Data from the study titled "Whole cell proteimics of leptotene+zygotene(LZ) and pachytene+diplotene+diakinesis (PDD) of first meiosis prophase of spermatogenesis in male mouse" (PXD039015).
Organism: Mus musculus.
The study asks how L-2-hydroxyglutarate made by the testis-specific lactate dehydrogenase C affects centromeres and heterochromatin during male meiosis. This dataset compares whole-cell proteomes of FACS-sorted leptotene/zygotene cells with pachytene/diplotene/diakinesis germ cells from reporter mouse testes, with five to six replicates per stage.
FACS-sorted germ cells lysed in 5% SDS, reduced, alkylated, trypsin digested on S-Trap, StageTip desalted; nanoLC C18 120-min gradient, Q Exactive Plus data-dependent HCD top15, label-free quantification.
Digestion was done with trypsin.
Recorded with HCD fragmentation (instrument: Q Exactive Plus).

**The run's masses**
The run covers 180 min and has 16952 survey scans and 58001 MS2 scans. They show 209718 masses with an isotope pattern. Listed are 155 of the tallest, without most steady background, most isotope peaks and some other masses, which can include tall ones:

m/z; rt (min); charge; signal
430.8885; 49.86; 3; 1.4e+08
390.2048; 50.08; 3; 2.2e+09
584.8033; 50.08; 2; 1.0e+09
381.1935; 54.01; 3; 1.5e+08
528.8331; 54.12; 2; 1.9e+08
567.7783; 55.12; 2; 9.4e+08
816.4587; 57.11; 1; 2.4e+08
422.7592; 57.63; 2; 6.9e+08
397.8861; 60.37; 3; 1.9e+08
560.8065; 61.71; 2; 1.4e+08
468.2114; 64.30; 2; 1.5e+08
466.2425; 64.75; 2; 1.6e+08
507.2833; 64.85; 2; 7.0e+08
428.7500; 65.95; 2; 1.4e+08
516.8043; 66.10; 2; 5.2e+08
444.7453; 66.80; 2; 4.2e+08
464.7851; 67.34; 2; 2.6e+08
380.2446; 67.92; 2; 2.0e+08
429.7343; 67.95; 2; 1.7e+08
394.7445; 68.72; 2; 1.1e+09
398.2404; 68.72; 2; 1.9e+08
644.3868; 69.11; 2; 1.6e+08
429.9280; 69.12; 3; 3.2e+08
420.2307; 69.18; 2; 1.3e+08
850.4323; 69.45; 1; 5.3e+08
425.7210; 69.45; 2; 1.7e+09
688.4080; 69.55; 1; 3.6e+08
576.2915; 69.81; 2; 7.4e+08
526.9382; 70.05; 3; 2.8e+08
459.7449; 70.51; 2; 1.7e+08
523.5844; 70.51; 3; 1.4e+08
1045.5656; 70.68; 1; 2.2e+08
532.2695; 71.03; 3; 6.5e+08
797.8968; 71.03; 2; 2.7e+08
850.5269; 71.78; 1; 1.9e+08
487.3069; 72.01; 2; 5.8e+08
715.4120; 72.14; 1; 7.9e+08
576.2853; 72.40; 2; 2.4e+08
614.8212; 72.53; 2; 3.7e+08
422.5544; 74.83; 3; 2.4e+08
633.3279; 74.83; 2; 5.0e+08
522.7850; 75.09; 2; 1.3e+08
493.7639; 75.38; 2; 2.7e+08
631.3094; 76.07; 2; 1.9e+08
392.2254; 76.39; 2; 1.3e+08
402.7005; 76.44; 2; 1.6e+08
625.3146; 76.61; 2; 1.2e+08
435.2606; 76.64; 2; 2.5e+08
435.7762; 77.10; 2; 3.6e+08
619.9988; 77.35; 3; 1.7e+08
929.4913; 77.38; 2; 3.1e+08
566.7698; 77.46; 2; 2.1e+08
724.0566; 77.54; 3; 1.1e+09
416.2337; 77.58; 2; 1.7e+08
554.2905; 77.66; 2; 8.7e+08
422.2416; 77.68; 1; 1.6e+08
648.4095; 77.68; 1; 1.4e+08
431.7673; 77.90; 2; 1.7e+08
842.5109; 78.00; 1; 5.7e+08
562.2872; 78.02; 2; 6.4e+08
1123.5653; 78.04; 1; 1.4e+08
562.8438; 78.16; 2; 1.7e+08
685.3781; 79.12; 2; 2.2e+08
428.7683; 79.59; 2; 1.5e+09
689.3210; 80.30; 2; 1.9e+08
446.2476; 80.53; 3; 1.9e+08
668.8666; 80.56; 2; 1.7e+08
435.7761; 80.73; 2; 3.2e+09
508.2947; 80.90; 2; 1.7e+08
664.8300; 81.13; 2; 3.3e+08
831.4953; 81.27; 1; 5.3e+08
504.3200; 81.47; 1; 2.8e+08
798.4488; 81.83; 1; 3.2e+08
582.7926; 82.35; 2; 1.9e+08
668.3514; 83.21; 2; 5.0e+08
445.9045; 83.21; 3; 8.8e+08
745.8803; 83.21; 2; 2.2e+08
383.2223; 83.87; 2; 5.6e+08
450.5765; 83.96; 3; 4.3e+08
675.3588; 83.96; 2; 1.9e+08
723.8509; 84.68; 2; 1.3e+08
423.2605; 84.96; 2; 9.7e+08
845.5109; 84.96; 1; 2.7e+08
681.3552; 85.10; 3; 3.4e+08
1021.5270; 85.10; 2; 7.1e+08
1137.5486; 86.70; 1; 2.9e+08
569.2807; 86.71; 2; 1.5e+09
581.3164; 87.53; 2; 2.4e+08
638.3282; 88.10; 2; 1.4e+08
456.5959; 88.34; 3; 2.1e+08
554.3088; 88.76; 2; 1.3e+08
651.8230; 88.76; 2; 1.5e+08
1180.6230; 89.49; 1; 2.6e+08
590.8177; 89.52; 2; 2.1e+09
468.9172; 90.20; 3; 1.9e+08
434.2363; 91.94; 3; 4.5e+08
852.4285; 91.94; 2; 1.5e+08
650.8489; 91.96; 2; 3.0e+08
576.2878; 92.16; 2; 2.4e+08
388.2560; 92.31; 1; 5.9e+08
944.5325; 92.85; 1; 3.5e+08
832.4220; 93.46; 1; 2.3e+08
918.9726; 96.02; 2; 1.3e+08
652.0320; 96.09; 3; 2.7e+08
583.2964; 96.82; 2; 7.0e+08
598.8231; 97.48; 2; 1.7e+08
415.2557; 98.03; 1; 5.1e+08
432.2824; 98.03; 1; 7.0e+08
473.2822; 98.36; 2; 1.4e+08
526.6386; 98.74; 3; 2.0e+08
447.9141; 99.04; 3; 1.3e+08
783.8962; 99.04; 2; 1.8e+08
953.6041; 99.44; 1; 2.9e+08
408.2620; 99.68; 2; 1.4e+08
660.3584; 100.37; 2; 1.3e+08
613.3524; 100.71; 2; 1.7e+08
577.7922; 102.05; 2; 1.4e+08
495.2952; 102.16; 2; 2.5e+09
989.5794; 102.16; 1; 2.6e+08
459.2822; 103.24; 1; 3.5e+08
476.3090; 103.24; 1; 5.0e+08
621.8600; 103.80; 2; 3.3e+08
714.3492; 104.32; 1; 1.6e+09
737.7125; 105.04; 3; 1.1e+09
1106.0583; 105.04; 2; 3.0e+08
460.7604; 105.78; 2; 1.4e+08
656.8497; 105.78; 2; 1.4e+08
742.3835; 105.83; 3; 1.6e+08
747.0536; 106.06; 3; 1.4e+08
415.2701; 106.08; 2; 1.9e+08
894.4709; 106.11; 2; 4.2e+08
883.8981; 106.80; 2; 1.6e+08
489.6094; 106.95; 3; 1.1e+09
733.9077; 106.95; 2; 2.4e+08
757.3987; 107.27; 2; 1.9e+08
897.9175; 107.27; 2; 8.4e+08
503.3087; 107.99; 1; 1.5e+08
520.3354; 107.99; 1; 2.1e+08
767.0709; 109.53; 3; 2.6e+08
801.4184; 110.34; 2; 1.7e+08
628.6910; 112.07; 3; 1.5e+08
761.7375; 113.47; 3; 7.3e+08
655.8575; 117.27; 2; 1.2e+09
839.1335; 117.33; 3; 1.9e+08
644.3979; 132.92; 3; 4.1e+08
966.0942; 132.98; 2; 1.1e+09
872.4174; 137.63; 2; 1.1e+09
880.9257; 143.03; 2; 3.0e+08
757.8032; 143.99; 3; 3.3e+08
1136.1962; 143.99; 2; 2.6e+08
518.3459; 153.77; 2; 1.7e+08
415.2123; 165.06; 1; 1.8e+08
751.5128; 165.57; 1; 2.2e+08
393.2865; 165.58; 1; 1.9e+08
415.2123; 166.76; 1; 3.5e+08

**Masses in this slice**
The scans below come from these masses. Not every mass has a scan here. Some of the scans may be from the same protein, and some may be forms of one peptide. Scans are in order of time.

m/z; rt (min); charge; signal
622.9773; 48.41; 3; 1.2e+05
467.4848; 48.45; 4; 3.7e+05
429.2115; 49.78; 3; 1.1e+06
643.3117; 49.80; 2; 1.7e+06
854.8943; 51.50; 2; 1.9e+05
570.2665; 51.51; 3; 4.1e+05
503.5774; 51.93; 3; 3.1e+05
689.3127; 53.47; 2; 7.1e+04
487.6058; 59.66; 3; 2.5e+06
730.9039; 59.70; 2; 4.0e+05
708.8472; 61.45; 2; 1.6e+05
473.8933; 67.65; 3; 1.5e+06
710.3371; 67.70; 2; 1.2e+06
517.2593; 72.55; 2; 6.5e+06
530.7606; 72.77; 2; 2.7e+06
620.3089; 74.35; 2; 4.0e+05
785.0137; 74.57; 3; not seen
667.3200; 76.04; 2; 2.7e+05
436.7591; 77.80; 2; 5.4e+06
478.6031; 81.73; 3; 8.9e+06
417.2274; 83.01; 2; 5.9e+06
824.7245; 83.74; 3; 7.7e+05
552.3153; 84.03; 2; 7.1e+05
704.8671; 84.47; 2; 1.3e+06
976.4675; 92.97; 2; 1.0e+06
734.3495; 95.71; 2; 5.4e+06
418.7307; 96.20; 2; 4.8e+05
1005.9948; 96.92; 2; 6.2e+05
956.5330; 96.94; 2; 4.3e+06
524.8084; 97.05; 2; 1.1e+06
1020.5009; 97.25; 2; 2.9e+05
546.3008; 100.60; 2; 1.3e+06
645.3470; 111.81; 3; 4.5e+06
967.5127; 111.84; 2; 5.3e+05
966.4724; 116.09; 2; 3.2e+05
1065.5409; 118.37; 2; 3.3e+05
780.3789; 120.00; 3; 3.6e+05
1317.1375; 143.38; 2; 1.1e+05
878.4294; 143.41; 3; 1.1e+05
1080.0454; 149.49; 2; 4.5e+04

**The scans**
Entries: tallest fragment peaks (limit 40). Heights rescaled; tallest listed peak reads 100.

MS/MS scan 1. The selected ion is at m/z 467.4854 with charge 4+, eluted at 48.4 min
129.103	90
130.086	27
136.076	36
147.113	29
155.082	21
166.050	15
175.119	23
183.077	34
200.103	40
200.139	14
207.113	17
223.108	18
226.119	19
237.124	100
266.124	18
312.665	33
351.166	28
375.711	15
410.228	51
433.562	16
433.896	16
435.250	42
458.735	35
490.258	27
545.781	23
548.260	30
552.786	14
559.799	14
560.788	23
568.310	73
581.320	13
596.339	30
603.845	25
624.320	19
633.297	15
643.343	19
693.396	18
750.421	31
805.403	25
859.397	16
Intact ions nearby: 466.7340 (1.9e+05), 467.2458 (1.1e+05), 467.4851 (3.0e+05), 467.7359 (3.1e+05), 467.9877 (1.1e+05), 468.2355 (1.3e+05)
Candidates, best first:
1. AQGPQHQPGSEGPSYAKK (fairly confident, 90%)
From: Mitochondrial import inner membrane translocase subunit TIM50 (Timm50, Q9D880)
Assignments: [(147.113, "y1"), (596.339, "y5"), (693.396, "y6"), (750.421, "y7"), (375.711, "y7(2+)"), (560.788, "y11(2+)"), (200.103, "b2"), (129.103, "y1-H2O"), (130.086, "y1-NH3"), (183.077, "b2-NH3"), (136.076, "Imm-Y")]

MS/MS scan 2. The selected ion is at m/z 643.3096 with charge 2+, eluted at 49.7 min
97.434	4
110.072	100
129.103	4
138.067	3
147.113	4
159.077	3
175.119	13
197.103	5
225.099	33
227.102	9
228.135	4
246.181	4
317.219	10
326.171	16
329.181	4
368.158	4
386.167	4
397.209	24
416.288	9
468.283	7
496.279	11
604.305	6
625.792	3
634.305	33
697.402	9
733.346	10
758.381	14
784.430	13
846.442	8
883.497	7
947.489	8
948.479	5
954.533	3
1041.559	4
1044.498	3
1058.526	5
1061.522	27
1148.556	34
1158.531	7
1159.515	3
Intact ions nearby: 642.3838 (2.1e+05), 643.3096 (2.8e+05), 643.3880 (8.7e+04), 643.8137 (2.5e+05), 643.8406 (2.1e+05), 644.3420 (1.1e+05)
Candidates, best first:
1. HSNTLEQTAER (fairly confident, 90%)
From: TSC22 domain family protein 2 (Tsc22d2, E9Q7M2)
Assignments: [(175.119, "y1"), (604.305, "y5"), (733.346, "y6"), (846.442, "y7"), (947.489, "y8"), (1061.522, "y9"), (1148.556, "y10"), (225.099, "b2"), (1044.498, "y9-NH3"), (197.103, "a2"), (634.305, "precursor-H2O(2+)"), (329.181, "internal-NTL"), (110.072, "Imm-H")]
Probable second peptide in the scan: SSASAVSPEARPK, 2+, precursor 643.84. Ions: y1 147.113, y6 697.402, y7 784.430, y8 883.497, y9 954.533

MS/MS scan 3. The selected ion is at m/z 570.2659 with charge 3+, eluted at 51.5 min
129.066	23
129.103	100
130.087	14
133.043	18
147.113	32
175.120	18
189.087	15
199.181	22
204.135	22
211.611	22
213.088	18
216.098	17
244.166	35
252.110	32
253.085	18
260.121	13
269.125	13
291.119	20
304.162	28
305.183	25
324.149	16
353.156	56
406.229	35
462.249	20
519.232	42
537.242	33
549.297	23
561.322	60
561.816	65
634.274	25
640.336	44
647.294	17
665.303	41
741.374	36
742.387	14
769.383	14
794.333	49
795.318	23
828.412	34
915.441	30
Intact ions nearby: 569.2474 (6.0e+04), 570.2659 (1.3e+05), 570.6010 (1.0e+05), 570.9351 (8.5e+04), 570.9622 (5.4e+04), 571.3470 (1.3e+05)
Candidates, best first:
1. HNTPSQESSTAYTTGK (confident, 99%)
From: RPA-related protein RADX (Radx, Q8C779)
Assignments: [(147.113, "y1"), (204.135, "y2"), (305.183, "y3"), (406.229, "y4"), (640.336, "y6"), (741.374, "y7"), (828.412, "y8"), (915.441, "y9"), (252.110, "b2"), (353.156, "b3"), (537.242, "b5"), (269.125, "b5(2+)"), (665.303, "b6"), (794.333, "b7"), (129.103, "y1-H2O"), (130.087, "y1-NH3"), (519.232, "b5-H2O"), (260.121, "b5-H2O(2+)"), (647.294, "b6-H2O"), (324.149, "b6-H2O(2+)"), (189.087, "internal-ST"), (216.098, "internal-NT")]

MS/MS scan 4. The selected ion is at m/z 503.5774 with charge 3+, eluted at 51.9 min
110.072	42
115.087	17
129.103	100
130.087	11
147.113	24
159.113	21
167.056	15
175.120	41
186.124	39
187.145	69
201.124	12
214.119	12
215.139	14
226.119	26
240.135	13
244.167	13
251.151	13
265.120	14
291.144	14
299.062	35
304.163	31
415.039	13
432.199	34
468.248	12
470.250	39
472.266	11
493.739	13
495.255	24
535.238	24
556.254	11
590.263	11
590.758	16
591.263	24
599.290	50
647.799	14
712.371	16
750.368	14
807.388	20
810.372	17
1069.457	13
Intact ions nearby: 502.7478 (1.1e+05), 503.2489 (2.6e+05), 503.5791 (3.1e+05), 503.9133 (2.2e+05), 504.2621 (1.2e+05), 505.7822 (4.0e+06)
Candidates, best first:
1. TLPQGGSSGPAHDER (fairly confident, 90%)
From: F-box only protein 38 (Fbxo38, Q8BMI0)
Assignments: [(175.120, "y1"), (304.163, "y2"), (556.254, "y4"), (1069.457, "y11"), (535.238, "y11(2+)"), (647.799, "y13(2+)"), (432.199, "y13(3+)"), (215.139, "b2"), (590.263, "y12-H2O(2+)"), (590.758, "y12-NH3(2+)"), (187.145, "a2"), (226.119, "internal-GPA"), (110.072, "Imm-H")]

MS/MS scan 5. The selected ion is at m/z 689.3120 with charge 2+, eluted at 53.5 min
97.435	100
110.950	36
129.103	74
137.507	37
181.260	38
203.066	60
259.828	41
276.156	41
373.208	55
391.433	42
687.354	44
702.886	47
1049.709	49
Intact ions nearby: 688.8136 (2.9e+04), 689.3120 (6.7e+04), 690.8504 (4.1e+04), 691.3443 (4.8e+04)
Candidates, best first:
1. SDASSDQGAVSPEK (leaning, 80%)
From: MKIAA4127 protein (Bltp3a, Q570Z6), if the peptide is right
Assignments: [(276.156, "y2"), (373.208, "y3"), (687.354, "y7"), (203.066, "b2"), (129.103, "y1-H2O")]

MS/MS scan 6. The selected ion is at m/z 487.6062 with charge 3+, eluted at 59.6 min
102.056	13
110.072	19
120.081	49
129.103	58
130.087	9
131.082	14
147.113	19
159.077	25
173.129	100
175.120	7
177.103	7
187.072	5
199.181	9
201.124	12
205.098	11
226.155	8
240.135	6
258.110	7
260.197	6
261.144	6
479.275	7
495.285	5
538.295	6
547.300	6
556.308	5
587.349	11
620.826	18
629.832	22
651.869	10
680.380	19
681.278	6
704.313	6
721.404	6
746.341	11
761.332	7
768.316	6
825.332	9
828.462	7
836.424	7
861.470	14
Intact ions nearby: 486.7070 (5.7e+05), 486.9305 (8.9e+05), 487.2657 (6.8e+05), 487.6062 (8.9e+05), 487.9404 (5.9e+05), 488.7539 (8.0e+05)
Candidates, best first:
1. TGEALKTEENKIK (confident, 99%)
From: Apoptosis inhibitor 5 (Api5, O35841)
Assignments: [(147.113, "y1"), (260.197, "y2"), (861.470, "y7"), (495.285, "y8(2+)"), (587.349, "y10(2+)"), (651.869, "y11(2+)"), (680.380, "y12(2+)"), (159.077, "b2"), (129.103, "y1-H2O"), (130.087, "y1-NH3"), (131.082, "a2"), (258.110, "internal-GEA"), (102.056, "Imm-E")]

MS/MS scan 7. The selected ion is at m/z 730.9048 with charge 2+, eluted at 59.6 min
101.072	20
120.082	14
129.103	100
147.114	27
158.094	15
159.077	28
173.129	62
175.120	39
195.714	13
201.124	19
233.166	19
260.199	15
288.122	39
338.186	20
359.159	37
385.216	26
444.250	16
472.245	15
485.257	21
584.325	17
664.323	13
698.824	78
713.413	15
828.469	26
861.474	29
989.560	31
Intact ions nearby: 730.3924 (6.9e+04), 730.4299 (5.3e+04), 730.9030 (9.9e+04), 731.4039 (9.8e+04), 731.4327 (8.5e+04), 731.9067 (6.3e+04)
Same neutral mass as scan 6, at another charge and at about the same time. The peaks in common include that scan's b2, y1, y2 and y7.
Candidates, best first:
1. TGEALKTEENKIK (confident, 99%)
From: Apoptosis inhibitor 5 (Api5, O35841)
Assignments: [(147.114, "y1"), (260.199, "y2"), (861.474, "y7"), (159.077, "b2"), (288.122, "b3"), (359.159, "b4"), (472.245, "b5"), (129.103, "y1-H2O"), (444.250, "a5")]

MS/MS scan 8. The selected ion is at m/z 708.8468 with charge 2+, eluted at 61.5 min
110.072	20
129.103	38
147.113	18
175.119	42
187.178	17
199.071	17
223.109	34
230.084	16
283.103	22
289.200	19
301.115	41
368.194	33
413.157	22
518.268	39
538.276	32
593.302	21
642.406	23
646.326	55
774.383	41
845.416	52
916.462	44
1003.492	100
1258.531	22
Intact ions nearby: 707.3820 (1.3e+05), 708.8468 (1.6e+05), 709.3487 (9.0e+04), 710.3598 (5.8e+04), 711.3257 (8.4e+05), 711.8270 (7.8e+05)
Candidates, best first:
1. ENGLSAAQQGSAQR (confident, 99%)
From: Protein spire homolog 1 (Spire1, Q52KF3)
Assignments: [(175.119, "y1"), (518.268, "y5"), (646.326, "y6"), (774.383, "y7"), (845.416, "y8"), (916.462, "y9"), (1003.492, "y10"), (301.115, "b3"), (283.103, "b3-H2O")]

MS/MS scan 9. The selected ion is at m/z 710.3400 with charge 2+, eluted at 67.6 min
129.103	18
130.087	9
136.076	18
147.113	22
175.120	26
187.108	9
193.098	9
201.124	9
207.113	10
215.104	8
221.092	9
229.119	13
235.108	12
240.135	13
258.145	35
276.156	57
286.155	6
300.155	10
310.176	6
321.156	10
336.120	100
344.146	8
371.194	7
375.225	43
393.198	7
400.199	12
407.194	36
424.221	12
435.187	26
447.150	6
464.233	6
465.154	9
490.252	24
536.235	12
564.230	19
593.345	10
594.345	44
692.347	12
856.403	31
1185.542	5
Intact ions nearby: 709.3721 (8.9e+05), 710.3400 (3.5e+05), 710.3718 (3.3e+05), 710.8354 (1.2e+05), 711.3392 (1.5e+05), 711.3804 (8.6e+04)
Candidates, best first:
1. YAETVPHNMTEK (fairly confident, 90%)
From: General transcription factor IIH subunit 1 (Gtf2h1, Q9DBA9)
Assignments: [(147.113, "y1"), (276.156, "y2"), (856.403, "y7"), (1185.542, "y10"), (235.108, "b2"), (129.103, "y1-H2O"), (130.087, "y1-NH3"), (258.145, "y2-H2O"), (207.113, "a2"), (136.076, "Imm-Y")]

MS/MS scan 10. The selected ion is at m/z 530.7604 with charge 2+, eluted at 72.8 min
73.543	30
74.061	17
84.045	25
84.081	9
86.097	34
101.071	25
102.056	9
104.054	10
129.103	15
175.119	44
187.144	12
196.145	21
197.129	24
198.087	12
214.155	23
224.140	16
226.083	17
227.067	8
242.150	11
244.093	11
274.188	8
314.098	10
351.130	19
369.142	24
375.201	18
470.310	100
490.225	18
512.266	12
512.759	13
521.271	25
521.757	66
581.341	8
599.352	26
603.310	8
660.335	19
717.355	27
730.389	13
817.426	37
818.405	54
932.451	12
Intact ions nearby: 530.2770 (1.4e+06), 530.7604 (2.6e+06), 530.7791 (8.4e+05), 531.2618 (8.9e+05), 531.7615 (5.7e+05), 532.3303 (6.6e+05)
Candidates, best first:
1. QDSMEPVVR (confident, 99%)
From: Isoform 3 of TSC22 domain family protein 3 (Tsc22d3, Q9Z2S7-3) (or a close relative)
Assignments: [(175.119, "y1"), (274.188, "y2"), (470.310, "y4"), (599.352, "y5"), (730.389, "y6"), (817.426, "y7"), (932.451, "y8"), (244.093, "b2"), (581.341, "y5-H2O"), (226.083, "b2-H2O"), (227.067, "b2-NH3"), (314.098, "b3-NH3"), (101.071, "a1"), (521.757, "precursor-H2O(2+)"), (197.129, "internal-PV"), (84.045, "Imm-E-H2O"), (102.056, "Imm-E"), (104.054, "Imm-M")]

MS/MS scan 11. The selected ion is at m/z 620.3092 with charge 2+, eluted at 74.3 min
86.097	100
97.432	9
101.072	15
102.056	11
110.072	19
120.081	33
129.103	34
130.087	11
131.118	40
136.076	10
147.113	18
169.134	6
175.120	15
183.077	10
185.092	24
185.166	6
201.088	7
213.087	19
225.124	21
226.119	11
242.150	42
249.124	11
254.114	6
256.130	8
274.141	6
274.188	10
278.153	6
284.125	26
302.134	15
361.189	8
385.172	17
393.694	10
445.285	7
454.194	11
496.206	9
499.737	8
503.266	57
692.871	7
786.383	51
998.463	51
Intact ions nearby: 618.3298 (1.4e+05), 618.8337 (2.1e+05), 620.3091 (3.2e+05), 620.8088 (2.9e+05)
Candidates, best first:
1. IQPDPADPQMK (confident, 99%)
From: RPA-related protein RADX (Radx, Q8C779)
Assignments: [(147.113, "y1"), (278.153, "y2"), (503.266, "y4"), (786.383, "y7"), (393.694, "y7(2+)"), (998.463, "y9"), (499.737, "y9(2+)"), (242.150, "b2"), (129.103, "y1-H2O"), (130.087, "y1-NH3"), (225.124, "b2-NH3"), (185.092, "internal-PD-CO"), (213.087, "internal-PD"), (226.119, "internal-QP"), (284.125, "internal-DPA"), (496.206, "internal-PDPAD"), (86.097, "Imm-L/I"), (101.072, "Imm-Q")]

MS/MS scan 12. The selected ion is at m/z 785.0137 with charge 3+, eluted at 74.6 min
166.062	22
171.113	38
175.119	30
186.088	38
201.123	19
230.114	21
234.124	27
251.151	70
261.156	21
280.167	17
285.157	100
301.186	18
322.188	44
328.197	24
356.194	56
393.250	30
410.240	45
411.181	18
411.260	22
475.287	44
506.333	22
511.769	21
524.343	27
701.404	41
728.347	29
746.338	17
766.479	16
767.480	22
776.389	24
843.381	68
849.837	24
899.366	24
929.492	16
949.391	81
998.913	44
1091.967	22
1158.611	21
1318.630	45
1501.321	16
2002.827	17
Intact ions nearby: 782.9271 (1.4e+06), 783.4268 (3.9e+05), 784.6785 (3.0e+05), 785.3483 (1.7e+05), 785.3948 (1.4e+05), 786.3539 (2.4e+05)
Candidates, best first:
1. GLNAVTVDNDHDEEPSESHMR isolated at M+1 (fairly confident, 90%)
From: Cancer/testis antigen 55 (Ct55, Q14BQ3)
Assignments: [(175.119, "y1"), (746.338, "y6"), (843.381, "y7"), (949.391, "y16(2+)"), (998.913, "y17(2+)"), (171.113, "b2"), (285.157, "b3"), (356.194, "b4"), (328.197, "a4")]

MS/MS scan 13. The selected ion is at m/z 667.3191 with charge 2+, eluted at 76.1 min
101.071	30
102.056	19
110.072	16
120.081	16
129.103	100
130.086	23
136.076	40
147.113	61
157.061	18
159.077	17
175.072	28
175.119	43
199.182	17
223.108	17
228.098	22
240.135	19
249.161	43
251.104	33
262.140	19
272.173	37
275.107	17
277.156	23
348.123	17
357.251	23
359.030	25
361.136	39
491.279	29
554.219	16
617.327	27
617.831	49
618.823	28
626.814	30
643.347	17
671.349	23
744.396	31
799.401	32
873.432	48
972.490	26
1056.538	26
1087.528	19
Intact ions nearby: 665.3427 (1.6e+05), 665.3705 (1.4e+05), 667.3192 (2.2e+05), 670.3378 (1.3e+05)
Candidates, best first:
1. SSADVETGDNPLK isolated at M+1 (confident, 99%)
From: Cancer/testis antigen 55 (Ct55, Q14BQ3)
Assignments: [(147.113, "y1"), (357.251, "y3"), (643.347, "y6"), (744.396, "y7"), (873.432, "y8"), (1087.528, "y10"), (175.072, "b2"), (361.136, "b4"), (129.103, "y1-H2O"), (130.086, "y1-NH3"), (157.061, "b2-H2O"), (228.098, "b3-H2O"), (102.056, "Imm-E")]

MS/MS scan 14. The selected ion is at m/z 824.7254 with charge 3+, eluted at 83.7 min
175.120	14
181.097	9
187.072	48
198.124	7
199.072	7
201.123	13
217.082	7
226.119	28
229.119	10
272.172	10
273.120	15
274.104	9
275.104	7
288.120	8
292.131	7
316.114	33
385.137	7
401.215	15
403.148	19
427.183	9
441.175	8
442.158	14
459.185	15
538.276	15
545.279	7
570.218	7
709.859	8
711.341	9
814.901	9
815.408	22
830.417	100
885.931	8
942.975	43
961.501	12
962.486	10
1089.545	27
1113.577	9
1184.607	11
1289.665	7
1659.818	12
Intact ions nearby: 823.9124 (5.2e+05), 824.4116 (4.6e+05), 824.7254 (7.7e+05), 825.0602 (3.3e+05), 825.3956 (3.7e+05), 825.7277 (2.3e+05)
Candidates, best first:
1. [+42.0106]-SGESGQPQPGPSHAGLYLEHPER (fairly confident, 90%)
From: RPA-related protein RADX (Radx, Q8C779)
Assignments: [(175.120, "y1"), (401.215, "y3"), (538.276, "y4"), (1113.577, "y9"), (1184.607, "y10"), (1659.818, "y15"), (830.417, "y15(2+)"), (942.975, "y17(2+)"), (187.072, "b2"), (316.114, "b3"), (403.148, "b4"), (885.931, "y16-NH3(2+)"), (385.137, "b4-H2O"), (442.158, "b5-H2O"), (570.218, "b6-H2O"), (288.120, "a3"), (198.124, "internal-QP-CO"), (199.072, "internal-ES-H2O"), (217.082, "internal-ES"), (226.119, "internal-QP"), (273.120, "internal-SGQ"), (274.104, "internal-GES")]

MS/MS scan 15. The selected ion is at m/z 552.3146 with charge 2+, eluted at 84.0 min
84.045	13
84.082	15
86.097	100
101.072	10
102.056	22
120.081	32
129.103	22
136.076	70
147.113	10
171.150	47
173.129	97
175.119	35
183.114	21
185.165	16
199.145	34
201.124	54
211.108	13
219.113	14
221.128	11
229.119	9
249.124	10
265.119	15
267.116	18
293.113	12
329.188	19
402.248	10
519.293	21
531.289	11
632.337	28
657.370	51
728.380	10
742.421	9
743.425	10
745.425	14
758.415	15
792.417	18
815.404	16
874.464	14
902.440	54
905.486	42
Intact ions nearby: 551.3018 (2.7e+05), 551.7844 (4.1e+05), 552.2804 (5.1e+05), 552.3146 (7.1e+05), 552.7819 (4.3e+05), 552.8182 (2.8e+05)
Candidates, best first:
1. VVFTPGQVTR (fairly confident, 90%)
From: GON-4-like protein (Gon4l, Q9DB00)
Assignments: [(175.119, "y1"), (657.370, "y6"), (329.188, "y6(2+)"), (758.415, "y7"), (905.486, "y8"), (199.145, "b2"), (171.150, "a2"), (84.045, "Imm-Q-NH3"), (101.072, "Imm-Q"), (120.081, "Imm-F")]

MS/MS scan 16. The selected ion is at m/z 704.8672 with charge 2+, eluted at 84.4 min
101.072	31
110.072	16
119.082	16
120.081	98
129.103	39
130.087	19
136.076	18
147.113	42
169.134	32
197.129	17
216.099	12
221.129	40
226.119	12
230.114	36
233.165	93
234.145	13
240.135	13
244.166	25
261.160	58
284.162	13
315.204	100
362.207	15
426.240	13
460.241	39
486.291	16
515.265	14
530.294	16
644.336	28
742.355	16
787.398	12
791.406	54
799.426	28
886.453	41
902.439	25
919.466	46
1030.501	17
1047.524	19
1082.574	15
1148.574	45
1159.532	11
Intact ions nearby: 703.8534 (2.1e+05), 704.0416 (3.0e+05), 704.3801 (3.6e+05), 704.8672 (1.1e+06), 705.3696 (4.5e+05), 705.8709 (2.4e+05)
Candidates, best first:
1. FLTQQFNSQPAK (confident, 99%)
From: RPA-related protein RADX (Radx, Q8C779)
Assignments: [(147.113, "y1"), (315.204, "y3"), (530.294, "y5"), (644.336, "y6"), (791.406, "y7"), (919.466, "y8"), (460.241, "y8(2+)"), (1047.524, "y9"), (1148.574, "y10"), (261.160, "b2"), (362.207, "b3"), (129.103, "y1-H2O"), (130.087, "y1-NH3"), (426.240, "y4-NH3"), (902.439, "y8-NH3"), (1030.501, "y9-NH3"), (515.265, "y9-H2O(2+)"), (233.165, "a2"), (216.099, "internal-SQ"), (226.119, "internal-QP"), (230.114, "internal-TQ"), (101.072, "Imm-Q"), (120.081, "Imm-F")]

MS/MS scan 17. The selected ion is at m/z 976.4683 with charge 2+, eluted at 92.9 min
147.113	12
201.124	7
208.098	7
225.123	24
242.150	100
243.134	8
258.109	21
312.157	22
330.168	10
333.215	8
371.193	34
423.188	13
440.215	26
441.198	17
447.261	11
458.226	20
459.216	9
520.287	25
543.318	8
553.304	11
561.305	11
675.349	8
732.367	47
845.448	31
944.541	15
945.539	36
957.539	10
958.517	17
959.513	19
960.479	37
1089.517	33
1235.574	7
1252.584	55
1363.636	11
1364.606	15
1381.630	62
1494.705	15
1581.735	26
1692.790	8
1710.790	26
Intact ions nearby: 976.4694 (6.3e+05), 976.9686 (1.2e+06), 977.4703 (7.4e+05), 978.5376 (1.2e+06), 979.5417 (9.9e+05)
Candidates, best first:
1. LQESIEYEDLGNNNSVK (confident, 99%)
From: General transcription factor IIH subunit 1 (Gtf2h1, Q9DBA9)
Assignments: [(147.113, "y1"), (333.215, "y3"), (447.261, "y4"), (561.305, "y5"), (675.349, "y6"), (732.367, "y7"), (845.448, "y8"), (960.479, "y9"), (1089.517, "y10"), (1252.584, "y11"), (1381.630, "y12"), (1494.705, "y13"), (1581.735, "y14"), (1710.790, "y15"), (242.150, "b2"), (371.193, "b3"), (458.226, "b4"), (1364.606, "y12-NH3"), (1692.790, "y15-H2O"), (225.123, "b2-NH3"), (440.215, "b4-H2O"), (441.198, "b4-NH3"), (553.304, "b5-H2O"), (201.124, "internal-SI"), (243.134, "internal-IE"), (258.109, "internal-QE"), (312.157, "internal-ESI-H2O"), (330.168, "internal-ESI")]

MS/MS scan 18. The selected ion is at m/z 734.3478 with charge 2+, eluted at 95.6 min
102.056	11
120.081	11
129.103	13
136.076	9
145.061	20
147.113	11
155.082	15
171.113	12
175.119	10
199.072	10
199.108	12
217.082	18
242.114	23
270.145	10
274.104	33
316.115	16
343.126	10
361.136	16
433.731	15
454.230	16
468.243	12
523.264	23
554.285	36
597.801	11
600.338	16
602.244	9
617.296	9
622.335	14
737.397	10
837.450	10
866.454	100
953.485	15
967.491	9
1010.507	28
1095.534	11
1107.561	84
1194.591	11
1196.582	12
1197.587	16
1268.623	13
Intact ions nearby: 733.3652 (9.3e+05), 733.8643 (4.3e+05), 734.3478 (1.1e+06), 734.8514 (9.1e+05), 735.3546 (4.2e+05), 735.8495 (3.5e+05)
Candidates, best first:
1. SGESPGSPFVSNFR (confident, 99%)
From: Isoform 3 of TSC22 domain family protein 3 (Tsc22d3, Q9Z2S7-3) (or a close relative)
Assignments: [(175.119, "y1"), (523.264, "y4"), (622.335, "y5"), (866.454, "y7"), (433.731, "y7(2+)"), (953.485, "y8"), (1010.507, "y9"), (1107.561, "y10"), (554.285, "y10(2+)"), (1194.591, "y11"), (597.801, "y11(2+)"), (145.061, "b2"), (274.104, "b3"), (361.136, "b4"), (602.244, "b7"), (468.243, "y8-H2O(2+)"), (343.126, "b4-H2O"), (155.082, "internal-PG"), (199.072, "internal-ES-H2O"), (217.082, "internal-ES"), (242.114, "internal-SPG"), (102.056, "Imm-E"), (120.081, "Imm-F")]
Probable second peptide in the scan: TPATEEAEYLVSR, 2+, precursor 733.37. Ions: b2 199.108, b3 270.145, y7 837.450, y9 1095.534, y10 1196.582

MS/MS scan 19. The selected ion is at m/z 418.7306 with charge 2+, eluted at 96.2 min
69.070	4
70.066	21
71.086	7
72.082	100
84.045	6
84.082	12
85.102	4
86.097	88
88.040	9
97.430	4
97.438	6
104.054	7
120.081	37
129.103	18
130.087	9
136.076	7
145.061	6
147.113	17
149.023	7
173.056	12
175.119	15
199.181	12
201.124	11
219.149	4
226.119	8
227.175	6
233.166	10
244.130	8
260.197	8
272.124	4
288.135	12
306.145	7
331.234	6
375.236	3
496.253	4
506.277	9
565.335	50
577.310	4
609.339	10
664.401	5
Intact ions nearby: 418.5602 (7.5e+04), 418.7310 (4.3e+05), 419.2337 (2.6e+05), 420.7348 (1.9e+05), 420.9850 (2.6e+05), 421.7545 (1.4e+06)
Candidates, best first:
1. DGVFSALK (confident, 99%)
From: F-box only protein 38 (Fbxo38, Q8BMI0)
Assignments: [(147.113, "y1"), (260.197, "y2"), (331.234, "y3"), (565.335, "y5"), (664.401, "y6"), (173.056, "b2"), (272.124, "b3"), (129.103, "y1-H2O"), (130.087, "y1-NH3"), (201.124, "y4-NH3(2+)"), (88.040, "a1"), (145.061, "a2"), (244.130, "a3"), (288.135, "internal-FSA-H2O"), (306.145, "internal-FSA"), (72.082, "Imm-V"), (84.082, "Imm-K-NH3"), (86.097, "Imm-L/I"), (120.081, "Imm-F")]

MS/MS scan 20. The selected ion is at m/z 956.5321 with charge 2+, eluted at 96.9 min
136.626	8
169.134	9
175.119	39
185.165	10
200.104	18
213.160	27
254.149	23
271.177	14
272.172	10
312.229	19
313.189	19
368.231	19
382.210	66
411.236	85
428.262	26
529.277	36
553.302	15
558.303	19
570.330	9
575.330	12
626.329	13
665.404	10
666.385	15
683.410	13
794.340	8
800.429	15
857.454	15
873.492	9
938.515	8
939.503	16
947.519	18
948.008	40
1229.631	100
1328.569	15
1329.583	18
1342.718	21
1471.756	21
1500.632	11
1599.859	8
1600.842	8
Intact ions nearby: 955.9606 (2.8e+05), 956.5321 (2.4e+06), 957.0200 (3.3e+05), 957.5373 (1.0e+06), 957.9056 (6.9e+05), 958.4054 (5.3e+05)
Candidates, best first:
1. QAIKELPQFATGENLPR (fairly confident, 90%)
From: Apoptosis inhibitor 5 (Api5, O35841)
Assignments: [(175.119, "y1"), (272.172, "y2"), (857.454, "y8"), (1229.631, "y11"), (1342.718, "y12"), (1471.756, "y13"), (1599.859, "y14"), (800.429, "y14(2+)"), (200.104, "b2"), (313.189, "b3"), (570.330, "b5"), (683.410, "b6"), (368.231, "y3-NH3"), (553.302, "b5-NH3"), (665.404, "b6-H2O"), (666.385, "b6-NH3"), (947.519, "precursor-H2O(2+)"), (948.008, "precursor-NH3(2+)")]

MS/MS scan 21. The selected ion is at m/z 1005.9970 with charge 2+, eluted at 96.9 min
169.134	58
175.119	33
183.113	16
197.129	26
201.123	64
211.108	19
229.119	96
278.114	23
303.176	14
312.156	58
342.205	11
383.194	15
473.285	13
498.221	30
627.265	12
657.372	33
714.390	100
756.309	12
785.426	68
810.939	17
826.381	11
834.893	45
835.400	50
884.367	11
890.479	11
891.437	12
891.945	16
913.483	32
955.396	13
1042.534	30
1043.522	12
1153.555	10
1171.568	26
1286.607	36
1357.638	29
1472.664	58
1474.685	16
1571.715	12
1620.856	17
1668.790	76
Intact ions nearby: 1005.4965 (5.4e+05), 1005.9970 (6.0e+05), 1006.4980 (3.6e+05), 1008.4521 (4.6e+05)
Candidates, best first:
1. EVLPVDADEEQAGPSGLQR isolated at M+1 (confident, 99%)
From: F-box only protein 38 (Fbxo38, Q8BMI0)
Assignments: [(175.119, "y1"), (303.176, "y2"), (473.285, "y4"), (657.372, "y6"), (714.390, "y7"), (785.426, "y8"), (913.483, "y9"), (1042.534, "y10"), (1171.568, "y11"), (1286.607, "y12"), (1357.638, "y13"), (1472.664, "y14"), (1571.715, "y15"), (1668.790, "y16"), (834.893, "y16(2+)"), (891.437, "y17(2+)"), (229.119, "b2"), (342.205, "b3"), (1153.555, "y11-H2O"), (826.381, "y16-NH3(2+)"), (211.108, "b2-H2O"), (201.123, "a2"), (169.134, "internal-PV-CO"), (197.129, "internal-PV"), (312.156, "internal-PVD"), (383.194, "internal-PVDA"), (498.221, "internal-PVDAD"), (627.265, "internal-PVDADE"), (835.400, "y16(2+) 13C"), (891.945, "y17(2+) 13C")]

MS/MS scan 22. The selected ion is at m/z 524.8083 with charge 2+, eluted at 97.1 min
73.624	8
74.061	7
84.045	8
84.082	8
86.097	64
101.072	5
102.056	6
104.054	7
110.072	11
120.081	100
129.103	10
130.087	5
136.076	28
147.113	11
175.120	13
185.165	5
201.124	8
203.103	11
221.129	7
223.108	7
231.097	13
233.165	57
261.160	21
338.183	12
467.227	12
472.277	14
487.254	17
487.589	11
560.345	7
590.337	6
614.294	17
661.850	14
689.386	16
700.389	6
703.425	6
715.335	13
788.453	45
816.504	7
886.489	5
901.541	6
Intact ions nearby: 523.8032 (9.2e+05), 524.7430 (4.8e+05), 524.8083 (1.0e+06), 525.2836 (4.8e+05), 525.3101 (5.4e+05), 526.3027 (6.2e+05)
Candidates, best first:
1. FLVENSVLK (confident, 99%)
From: Geranylgeranyl transferase type-2 subunit alpha (Rabggta, Q9JHK4)
Assignments: [(147.113, "y1"), (560.345, "y5"), (689.386, "y6"), (788.453, "y7"), (901.541, "y8"), (261.160, "b2"), (129.103, "y1-H2O"), (130.087, "y1-NH3"), (233.165, "a2"), (84.045, "Imm-E-H2O"), (84.082, "Imm-K-NH3"), (86.097, "Imm-L/I"), (102.056, "Imm-E"), (120.081, "Imm-F")]

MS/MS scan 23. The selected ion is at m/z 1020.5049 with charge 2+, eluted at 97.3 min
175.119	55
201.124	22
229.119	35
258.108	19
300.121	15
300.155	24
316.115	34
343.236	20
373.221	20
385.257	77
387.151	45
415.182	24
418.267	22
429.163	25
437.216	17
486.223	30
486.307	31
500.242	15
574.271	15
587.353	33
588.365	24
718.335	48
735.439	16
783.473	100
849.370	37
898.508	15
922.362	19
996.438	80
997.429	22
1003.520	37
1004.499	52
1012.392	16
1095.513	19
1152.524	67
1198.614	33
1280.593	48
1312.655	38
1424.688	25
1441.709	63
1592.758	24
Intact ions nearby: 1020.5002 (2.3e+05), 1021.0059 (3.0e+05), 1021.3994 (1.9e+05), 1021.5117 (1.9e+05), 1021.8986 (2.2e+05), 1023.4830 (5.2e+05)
Candidates, best first:
1. VEADAIENGDQDPVTTPLR (confident, 99%)
From: MKIAA4127 protein (Bltp3a, Q570Z6)
Assignments: [(175.119, "y1"), (385.257, "y3"), (486.307, "y4"), (587.353, "y5"), (783.473, "y7"), (898.508, "y8"), (1198.614, "y11"), (1312.655, "y12"), (1441.709, "y13"), (229.119, "b2"), (300.155, "b3"), (415.182, "b4"), (486.223, "b5"), (1424.688, "y13-NH3"), (996.438, "b10-H2O"), (997.429, "b10-NH3"), (201.124, "a2"), (258.108, "internal-ADA"), (316.115, "internal-EAD"), (387.151, "internal-EADA")]

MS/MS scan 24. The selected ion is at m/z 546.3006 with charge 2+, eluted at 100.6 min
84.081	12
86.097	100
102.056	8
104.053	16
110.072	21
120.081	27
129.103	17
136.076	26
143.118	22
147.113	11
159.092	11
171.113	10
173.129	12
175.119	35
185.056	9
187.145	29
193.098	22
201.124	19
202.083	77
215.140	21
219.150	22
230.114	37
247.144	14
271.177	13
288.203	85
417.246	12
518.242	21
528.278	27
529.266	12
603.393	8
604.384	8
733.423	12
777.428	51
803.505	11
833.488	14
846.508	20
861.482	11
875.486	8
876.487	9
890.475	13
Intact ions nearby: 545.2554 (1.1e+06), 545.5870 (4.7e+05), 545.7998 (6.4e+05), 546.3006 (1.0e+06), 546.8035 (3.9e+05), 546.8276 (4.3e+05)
Candidates, best first:
1. SNIPYWAIK (fairly confident, 90%)
From: Cathepsin F (Ctsf, Q9R013)
Assignments: [(147.113, "y1"), (777.428, "y6"), (202.083, "b2"), (129.103, "y1-H2O"), (185.056, "b2-NH3"), (518.242, "internal-PYWA"), (84.081, "Imm-K-NH3"), (86.097, "Imm-L/I"), (136.076, "Imm-Y"), (159.092, "Imm-W")]

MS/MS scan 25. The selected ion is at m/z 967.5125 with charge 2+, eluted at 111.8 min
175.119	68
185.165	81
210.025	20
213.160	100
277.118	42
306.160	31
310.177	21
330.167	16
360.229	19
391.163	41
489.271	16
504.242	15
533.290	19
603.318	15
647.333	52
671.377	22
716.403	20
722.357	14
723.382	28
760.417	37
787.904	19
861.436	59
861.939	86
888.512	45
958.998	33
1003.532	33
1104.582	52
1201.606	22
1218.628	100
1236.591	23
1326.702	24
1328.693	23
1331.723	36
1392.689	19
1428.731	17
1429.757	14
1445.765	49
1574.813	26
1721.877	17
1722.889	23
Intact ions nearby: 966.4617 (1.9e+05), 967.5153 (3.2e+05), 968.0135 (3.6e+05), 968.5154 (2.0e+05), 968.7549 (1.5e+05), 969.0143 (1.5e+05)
Candidates, best first:
1. LVFENLNTDKLNNIMR (confident, 99%)
From: Isoform 3 of TSC22 domain family protein 3 (Tsc22d3, Q9Z2S7-3) (or a close relative)
Assignments: [(175.119, "y1"), (306.160, "y2"), (533.290, "y4"), (647.333, "y5"), (760.417, "y6"), (888.512, "y7"), (1003.532, "y8"), (1104.582, "y9"), (1218.628, "y10"), (1331.723, "y11"), (1445.765, "y12"), (723.382, "y12(2+)"), (1574.813, "y13"), (787.904, "y13(2+)"), (1721.877, "y14"), (861.436, "y14(2+)"), (213.160, "b2"), (360.229, "b3"), (489.271, "b4"), (603.318, "b5"), (716.403, "b6"), (1201.606, "y10-NH3"), (1428.731, "y12-NH3"), (185.165, "a2"), (958.998, "precursor-NH3(2+)"), (277.118, "internal-FE"), (391.163, "internal-FEN"), (861.939, "y14(2+) 13C"), (1722.889, "y14 13C")]

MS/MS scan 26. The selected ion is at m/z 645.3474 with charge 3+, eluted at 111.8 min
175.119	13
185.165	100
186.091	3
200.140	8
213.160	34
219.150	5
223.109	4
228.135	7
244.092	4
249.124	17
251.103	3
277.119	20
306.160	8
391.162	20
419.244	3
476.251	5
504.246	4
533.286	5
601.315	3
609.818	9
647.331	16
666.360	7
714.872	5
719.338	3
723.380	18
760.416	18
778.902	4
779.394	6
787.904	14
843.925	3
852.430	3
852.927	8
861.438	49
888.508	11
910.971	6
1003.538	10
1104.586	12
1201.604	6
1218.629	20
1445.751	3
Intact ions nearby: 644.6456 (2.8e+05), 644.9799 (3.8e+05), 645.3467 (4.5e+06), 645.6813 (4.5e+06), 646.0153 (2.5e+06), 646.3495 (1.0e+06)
Same neutral mass as scan 25, at another charge and at about the same time. Shared peaks include scan 25's y7, y8, y9, y10, y12, y12(2+), y13(2+) and y14(2+).
Candidates, best first:
1. LVFENLNTDKLNNIMR (confident, 99%)
From: Isoform 3 of TSC22 domain family protein 3 (Tsc22d3, Q9Z2S7-3) (or a close relative)
Assignments: [(175.119, "y1"), (306.160, "y2"), (419.244, "y3"), (533.286, "y4"), (647.331, "y5"), (760.416, "y6"), (888.508, "y7"), (1003.538, "y8"), (1104.586, "y9"), (1218.629, "y10"), (609.818, "y10(2+)"), (666.360, "y11(2+)"), (1445.751, "y12"), (723.380, "y12(2+)"), (787.904, "y13(2+)"), (861.438, "y14(2+)"), (910.971, "y15(2+)"), (213.160, "b2"), (1201.604, "y10-NH3"), (714.872, "y12-NH3(2+)"), (778.902, "y13-H2O(2+)"), (779.394, "y13-NH3(2+)"), (852.430, "y14-H2O(2+)"), (852.927, "y14-NH3(2+)"), (185.165, "a2"), (200.140, "internal-NL-CO"), (228.135, "internal-NL"), (244.092, "internal-EN"), (249.124, "internal-FE-CO"), (277.119, "internal-FE"), (391.162, "internal-FEN"), (504.246, "internal-FENL")]

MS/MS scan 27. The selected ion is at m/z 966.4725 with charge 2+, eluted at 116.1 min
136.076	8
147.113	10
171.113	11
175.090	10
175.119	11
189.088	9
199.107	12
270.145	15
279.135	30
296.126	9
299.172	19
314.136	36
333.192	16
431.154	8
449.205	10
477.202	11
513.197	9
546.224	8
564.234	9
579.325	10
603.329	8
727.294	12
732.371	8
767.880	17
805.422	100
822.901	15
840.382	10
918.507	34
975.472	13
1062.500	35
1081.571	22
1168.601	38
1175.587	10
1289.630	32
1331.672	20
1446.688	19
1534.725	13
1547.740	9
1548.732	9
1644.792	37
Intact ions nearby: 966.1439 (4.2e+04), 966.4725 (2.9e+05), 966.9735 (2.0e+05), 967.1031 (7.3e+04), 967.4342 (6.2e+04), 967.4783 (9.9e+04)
Candidates, best first:
1. VSDNNINISGWENGVWK (confident, 99%)
From: Peptide-N(4)-(N-acetyl-beta-glucosaminyl)asparagine amidase (Ngly1, Q9JI78)
Assignments: [(147.113, "y1"), (333.192, "y2"), (603.329, "y5"), (732.371, "y6"), (975.472, "y8"), (1062.500, "y9"), (1175.587, "y10"), (1289.630, "y11"), (513.197, "b5-NH3")]
Probable second peptide in the scan: TSVPTDYSYLPEGSFIR, 2+, precursor 966.47. Ions: y1 175.119, b2 189.088, y5 579.325, y7 805.422, y8 918.507, y9 1081.571, y10 1168.601, y11 1331.672, y12 1446.688, y13 1547.740, y14 1644.792

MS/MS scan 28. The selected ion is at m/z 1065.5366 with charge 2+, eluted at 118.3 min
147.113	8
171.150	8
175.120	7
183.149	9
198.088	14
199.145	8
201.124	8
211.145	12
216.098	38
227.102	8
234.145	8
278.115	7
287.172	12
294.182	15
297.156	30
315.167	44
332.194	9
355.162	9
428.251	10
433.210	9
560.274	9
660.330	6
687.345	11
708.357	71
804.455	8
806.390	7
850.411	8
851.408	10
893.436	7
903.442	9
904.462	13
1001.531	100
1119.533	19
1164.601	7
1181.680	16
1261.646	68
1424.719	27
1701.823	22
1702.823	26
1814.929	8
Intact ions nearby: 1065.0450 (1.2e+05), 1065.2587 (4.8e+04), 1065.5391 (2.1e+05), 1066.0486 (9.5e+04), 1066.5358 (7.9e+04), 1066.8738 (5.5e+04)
Candidates, best first:
1. NTVIGGYYPYPPVPETFSK isolated at M+1 (confident, 99%)
From: RPA-related protein RADX (Radx, Q8C779)
Assignments: [(147.113, "y1"), (234.145, "y2"), (708.357, "y6"), (1001.531, "y9"), (1164.601, "y10"), (1261.646, "y11"), (1424.719, "y12"), (1701.823, "y15"), (851.408, "y15(2+)"), (216.098, "b2"), (315.167, "b3"), (428.251, "b4"), (198.088, "b2-H2O"), (297.156, "b3-H2O"), (687.345, "b7-H2O"), (850.411, "b8-H2O"), (287.172, "a3"), (201.124, "internal-TV"), (227.102, "internal-PE"), (278.115, "internal-GGY"), (294.182, "internal-PPV"), (1702.823, "y15 13C")]

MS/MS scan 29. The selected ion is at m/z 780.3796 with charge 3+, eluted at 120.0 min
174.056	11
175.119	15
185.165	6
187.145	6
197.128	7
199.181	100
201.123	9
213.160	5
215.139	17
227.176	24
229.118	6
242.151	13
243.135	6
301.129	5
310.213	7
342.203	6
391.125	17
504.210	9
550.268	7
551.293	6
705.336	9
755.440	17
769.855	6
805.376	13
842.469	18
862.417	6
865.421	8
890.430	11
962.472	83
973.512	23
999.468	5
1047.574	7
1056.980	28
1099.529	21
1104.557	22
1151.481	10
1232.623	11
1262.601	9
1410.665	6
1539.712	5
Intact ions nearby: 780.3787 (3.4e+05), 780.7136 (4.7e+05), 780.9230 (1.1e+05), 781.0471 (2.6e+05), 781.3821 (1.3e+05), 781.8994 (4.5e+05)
Candidates, best first:
1. LIDW[+31.9898]GLAEFYHPGQEYNVR (fairly confident, 90%)
From: Casein kinase II subunit alpha (Csnk2a1, Q60737)
Assignments: [(175.119, "y1"), (551.293, "y4"), (865.421, "y7"), (962.472, "y8"), (1099.529, "y9"), (550.268, "y9(2+)"), (1262.601, "y10"), (705.336, "y11(2+)"), (769.855, "y12(2+)"), (805.376, "y13(2+)"), (890.430, "y15(2+)"), (999.468, "y16(2+)"), (1056.980, "y17(2+)"), (227.176, "b2"), (342.203, "b3"), (199.181, "a2"), (201.123, "internal-ID-CO"), (229.118, "internal-ID"), (242.151, "internal-GLA"), (301.129, "internal-YH"), (391.125, "internal-DW[+31.9898]G"), (504.210, "internal-IDW[+31.9898]G")]

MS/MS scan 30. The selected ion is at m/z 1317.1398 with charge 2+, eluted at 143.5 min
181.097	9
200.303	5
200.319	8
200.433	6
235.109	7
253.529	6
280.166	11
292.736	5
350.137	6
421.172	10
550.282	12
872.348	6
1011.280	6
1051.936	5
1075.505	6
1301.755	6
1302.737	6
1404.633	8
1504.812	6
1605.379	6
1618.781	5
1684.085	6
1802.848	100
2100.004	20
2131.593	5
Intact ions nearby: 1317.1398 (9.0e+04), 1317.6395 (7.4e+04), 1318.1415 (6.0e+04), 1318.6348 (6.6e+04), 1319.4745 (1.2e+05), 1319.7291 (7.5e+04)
Candidates, best first:
1. YAIGEPTVPSTLAEEFTYNPFMR (fairly confident, 90%)
From: Hydroxyacylglutathione hydrolase, mitochondrial (Hagh, Q99KB8)
Assignments: [(550.282, "y4"), (1075.505, "y8"), (1404.633, "y11"), (1802.848, "y15"), (2100.004, "y18"), (235.109, "b2")]

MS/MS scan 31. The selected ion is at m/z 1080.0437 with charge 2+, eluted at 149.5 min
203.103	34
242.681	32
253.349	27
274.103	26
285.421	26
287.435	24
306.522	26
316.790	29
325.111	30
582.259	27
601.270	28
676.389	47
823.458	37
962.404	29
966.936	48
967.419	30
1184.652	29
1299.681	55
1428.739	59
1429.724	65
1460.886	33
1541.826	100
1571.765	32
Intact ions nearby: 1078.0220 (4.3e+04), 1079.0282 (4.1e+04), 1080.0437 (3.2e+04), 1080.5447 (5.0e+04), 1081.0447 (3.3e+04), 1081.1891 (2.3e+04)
Candidates, best first:
1. TDGSTGVLEDTIFFTLDSLK (fairly confident, 90%)
From: Cancer/testis antigen 55 (Ct55, Q14BQ3)
Assignments: [(676.389, "y6"), (823.458, "y7"), (1184.652, "y10"), (1299.681, "y11"), (1428.739, "y12"), (1541.826, "y13"), (274.103, "b3")]

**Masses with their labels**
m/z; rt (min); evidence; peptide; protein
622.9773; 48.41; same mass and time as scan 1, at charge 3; AQGPQHQPGSEGPSYAKK; Timm50
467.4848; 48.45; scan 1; AQGPQHQPGSEGPSYAKK; Timm50
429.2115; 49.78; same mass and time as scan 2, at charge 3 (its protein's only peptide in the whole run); HSNTLEQTAER; Tsc22d2 (rests on one peptide)
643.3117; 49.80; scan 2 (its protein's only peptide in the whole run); HSNTLEQTAER; Tsc22d2 (rests on one peptide)
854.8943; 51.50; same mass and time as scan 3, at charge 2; HNTPSQESSTAYTTGK; Radx
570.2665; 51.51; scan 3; HNTPSQESSTAYTTGK; Radx
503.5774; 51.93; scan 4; TLPQGGSSGPAHDER; Fbxo38
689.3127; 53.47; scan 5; SDASSDQGAVSPEK (uncertain); Bltp3a, if the peptide is right
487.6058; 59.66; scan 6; TGEALKTEENKIK; Api5
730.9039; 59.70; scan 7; TGEALKTEENKIK; Api5
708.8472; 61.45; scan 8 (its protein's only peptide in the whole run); ENGLSAAQQGSAQR; Spire1 (rests on one peptide)
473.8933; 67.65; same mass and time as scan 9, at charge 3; YAETVPHNMTEK; Gtf2h1
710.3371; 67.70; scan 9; YAETVPHNMTEK; Gtf2h1
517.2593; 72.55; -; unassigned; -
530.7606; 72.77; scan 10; QDSMEPVVR; Tsc22d3 (or a close relative)
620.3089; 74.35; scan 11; IQPDPADPQMK; Radx
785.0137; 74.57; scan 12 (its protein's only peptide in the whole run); GLNAVTVDNDHDEEPSESHMR isolated at M+1; Ct55 (rests on one peptide)
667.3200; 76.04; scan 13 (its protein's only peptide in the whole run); SSADVETGDNPLK isolated at M+1; Ct55 (rests on one peptide)
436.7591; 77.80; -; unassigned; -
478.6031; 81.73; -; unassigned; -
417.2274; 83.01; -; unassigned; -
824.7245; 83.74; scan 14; [+42.0106]-SGESGQPQPGPSHAGLYLEHPER; Radx
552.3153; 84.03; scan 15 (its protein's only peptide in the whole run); VVFTPGQVTR; Gon4l (rests on one peptide)
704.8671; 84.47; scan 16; FLTQQFNSQPAK; Radx
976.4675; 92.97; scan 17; LQESIEYEDLGNNNSVK; Gtf2h1
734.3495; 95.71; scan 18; SGESPGSPFVSNFR; Tsc22d3 (or a close relative)
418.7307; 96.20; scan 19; DGVFSALK; Fbxo38
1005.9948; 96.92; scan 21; EVLPVDADEEQAGPSGLQR isolated at M+1; Fbxo38
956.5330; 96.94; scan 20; QAIKELPQFATGENLPR; Api5
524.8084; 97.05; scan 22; FLVENSVLK; Rabggta
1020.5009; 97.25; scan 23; VEADAIENGDQDPVTTPLR; Bltp3a
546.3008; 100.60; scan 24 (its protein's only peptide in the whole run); SNIPYWAIK; Ctsf (rests on one peptide)
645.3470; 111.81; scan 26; LVFENLNTDKLNNIMR; Tsc22d3 (or a close relative)
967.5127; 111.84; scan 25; LVFENLNTDKLNNIMR; Tsc22d3 (or a close relative)
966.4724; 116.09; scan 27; VSDNNINISGWENGVWK; Ngly1
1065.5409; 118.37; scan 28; NTVIGGYYPYPPVPETFSK isolated at M+1; Radx
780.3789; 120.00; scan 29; LIDW[+31.9898]GLAEFYHPGQEYNVR; Csnk2a1
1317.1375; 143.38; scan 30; YAIGEPTVPSTLAEEFTYNPFMR; Hagh
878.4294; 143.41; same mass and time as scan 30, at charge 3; YAIGEPTVPSTLAEEFTYNPFMR; Hagh
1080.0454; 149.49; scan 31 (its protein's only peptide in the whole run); TDGSTGVLEDTIFFTLDSLK; Ct55 (rests on one peptide)

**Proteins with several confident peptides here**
- Scans 3, 11, 14, 16 and 28: 5 peptides of RPA-related protein RADX (Radx, Q8C779). These scans cover residues 2-24, 311-321, 500-518, 654-669 and 715-726 of its 850 residues.
- Scans 4, 19 and 21: 3 peptides of F-box only protein 38 (Fbxo38, Q8BMI0). These scans cover residues 334-341, 569-587 and 825-839 of its 1194 residues.
- Scans 6, 7 and 20: 2 peptides of Apoptosis inhibitor 5 (Api5, O35841). These scans cover residues 81-97 and 399-411 of its 504 residues.
- Scans 9 and 17: 2 peptides of General transcription factor IIH subunit 1 (Gtf2h1, Q9DBA9). These scans cover residues 206-217 and 353-369 of its 547 residues.
- Scans 10, 18, 25 and 26: 3 peptides of Isoform 3 of TSC22 domain family protein 3 (Tsc22d3, Q9Z2S7-3). These scans cover residues 34-47 and 53-77 of its 201 residues. Each could also come from a close relative.
- Scans 12, 13 and 31: 3 peptides of Cancer/testis antigen 55 (Ct55, Q14BQ3). These scans cover residues 58-70, 86-106 and 179-198 of its 236 residues.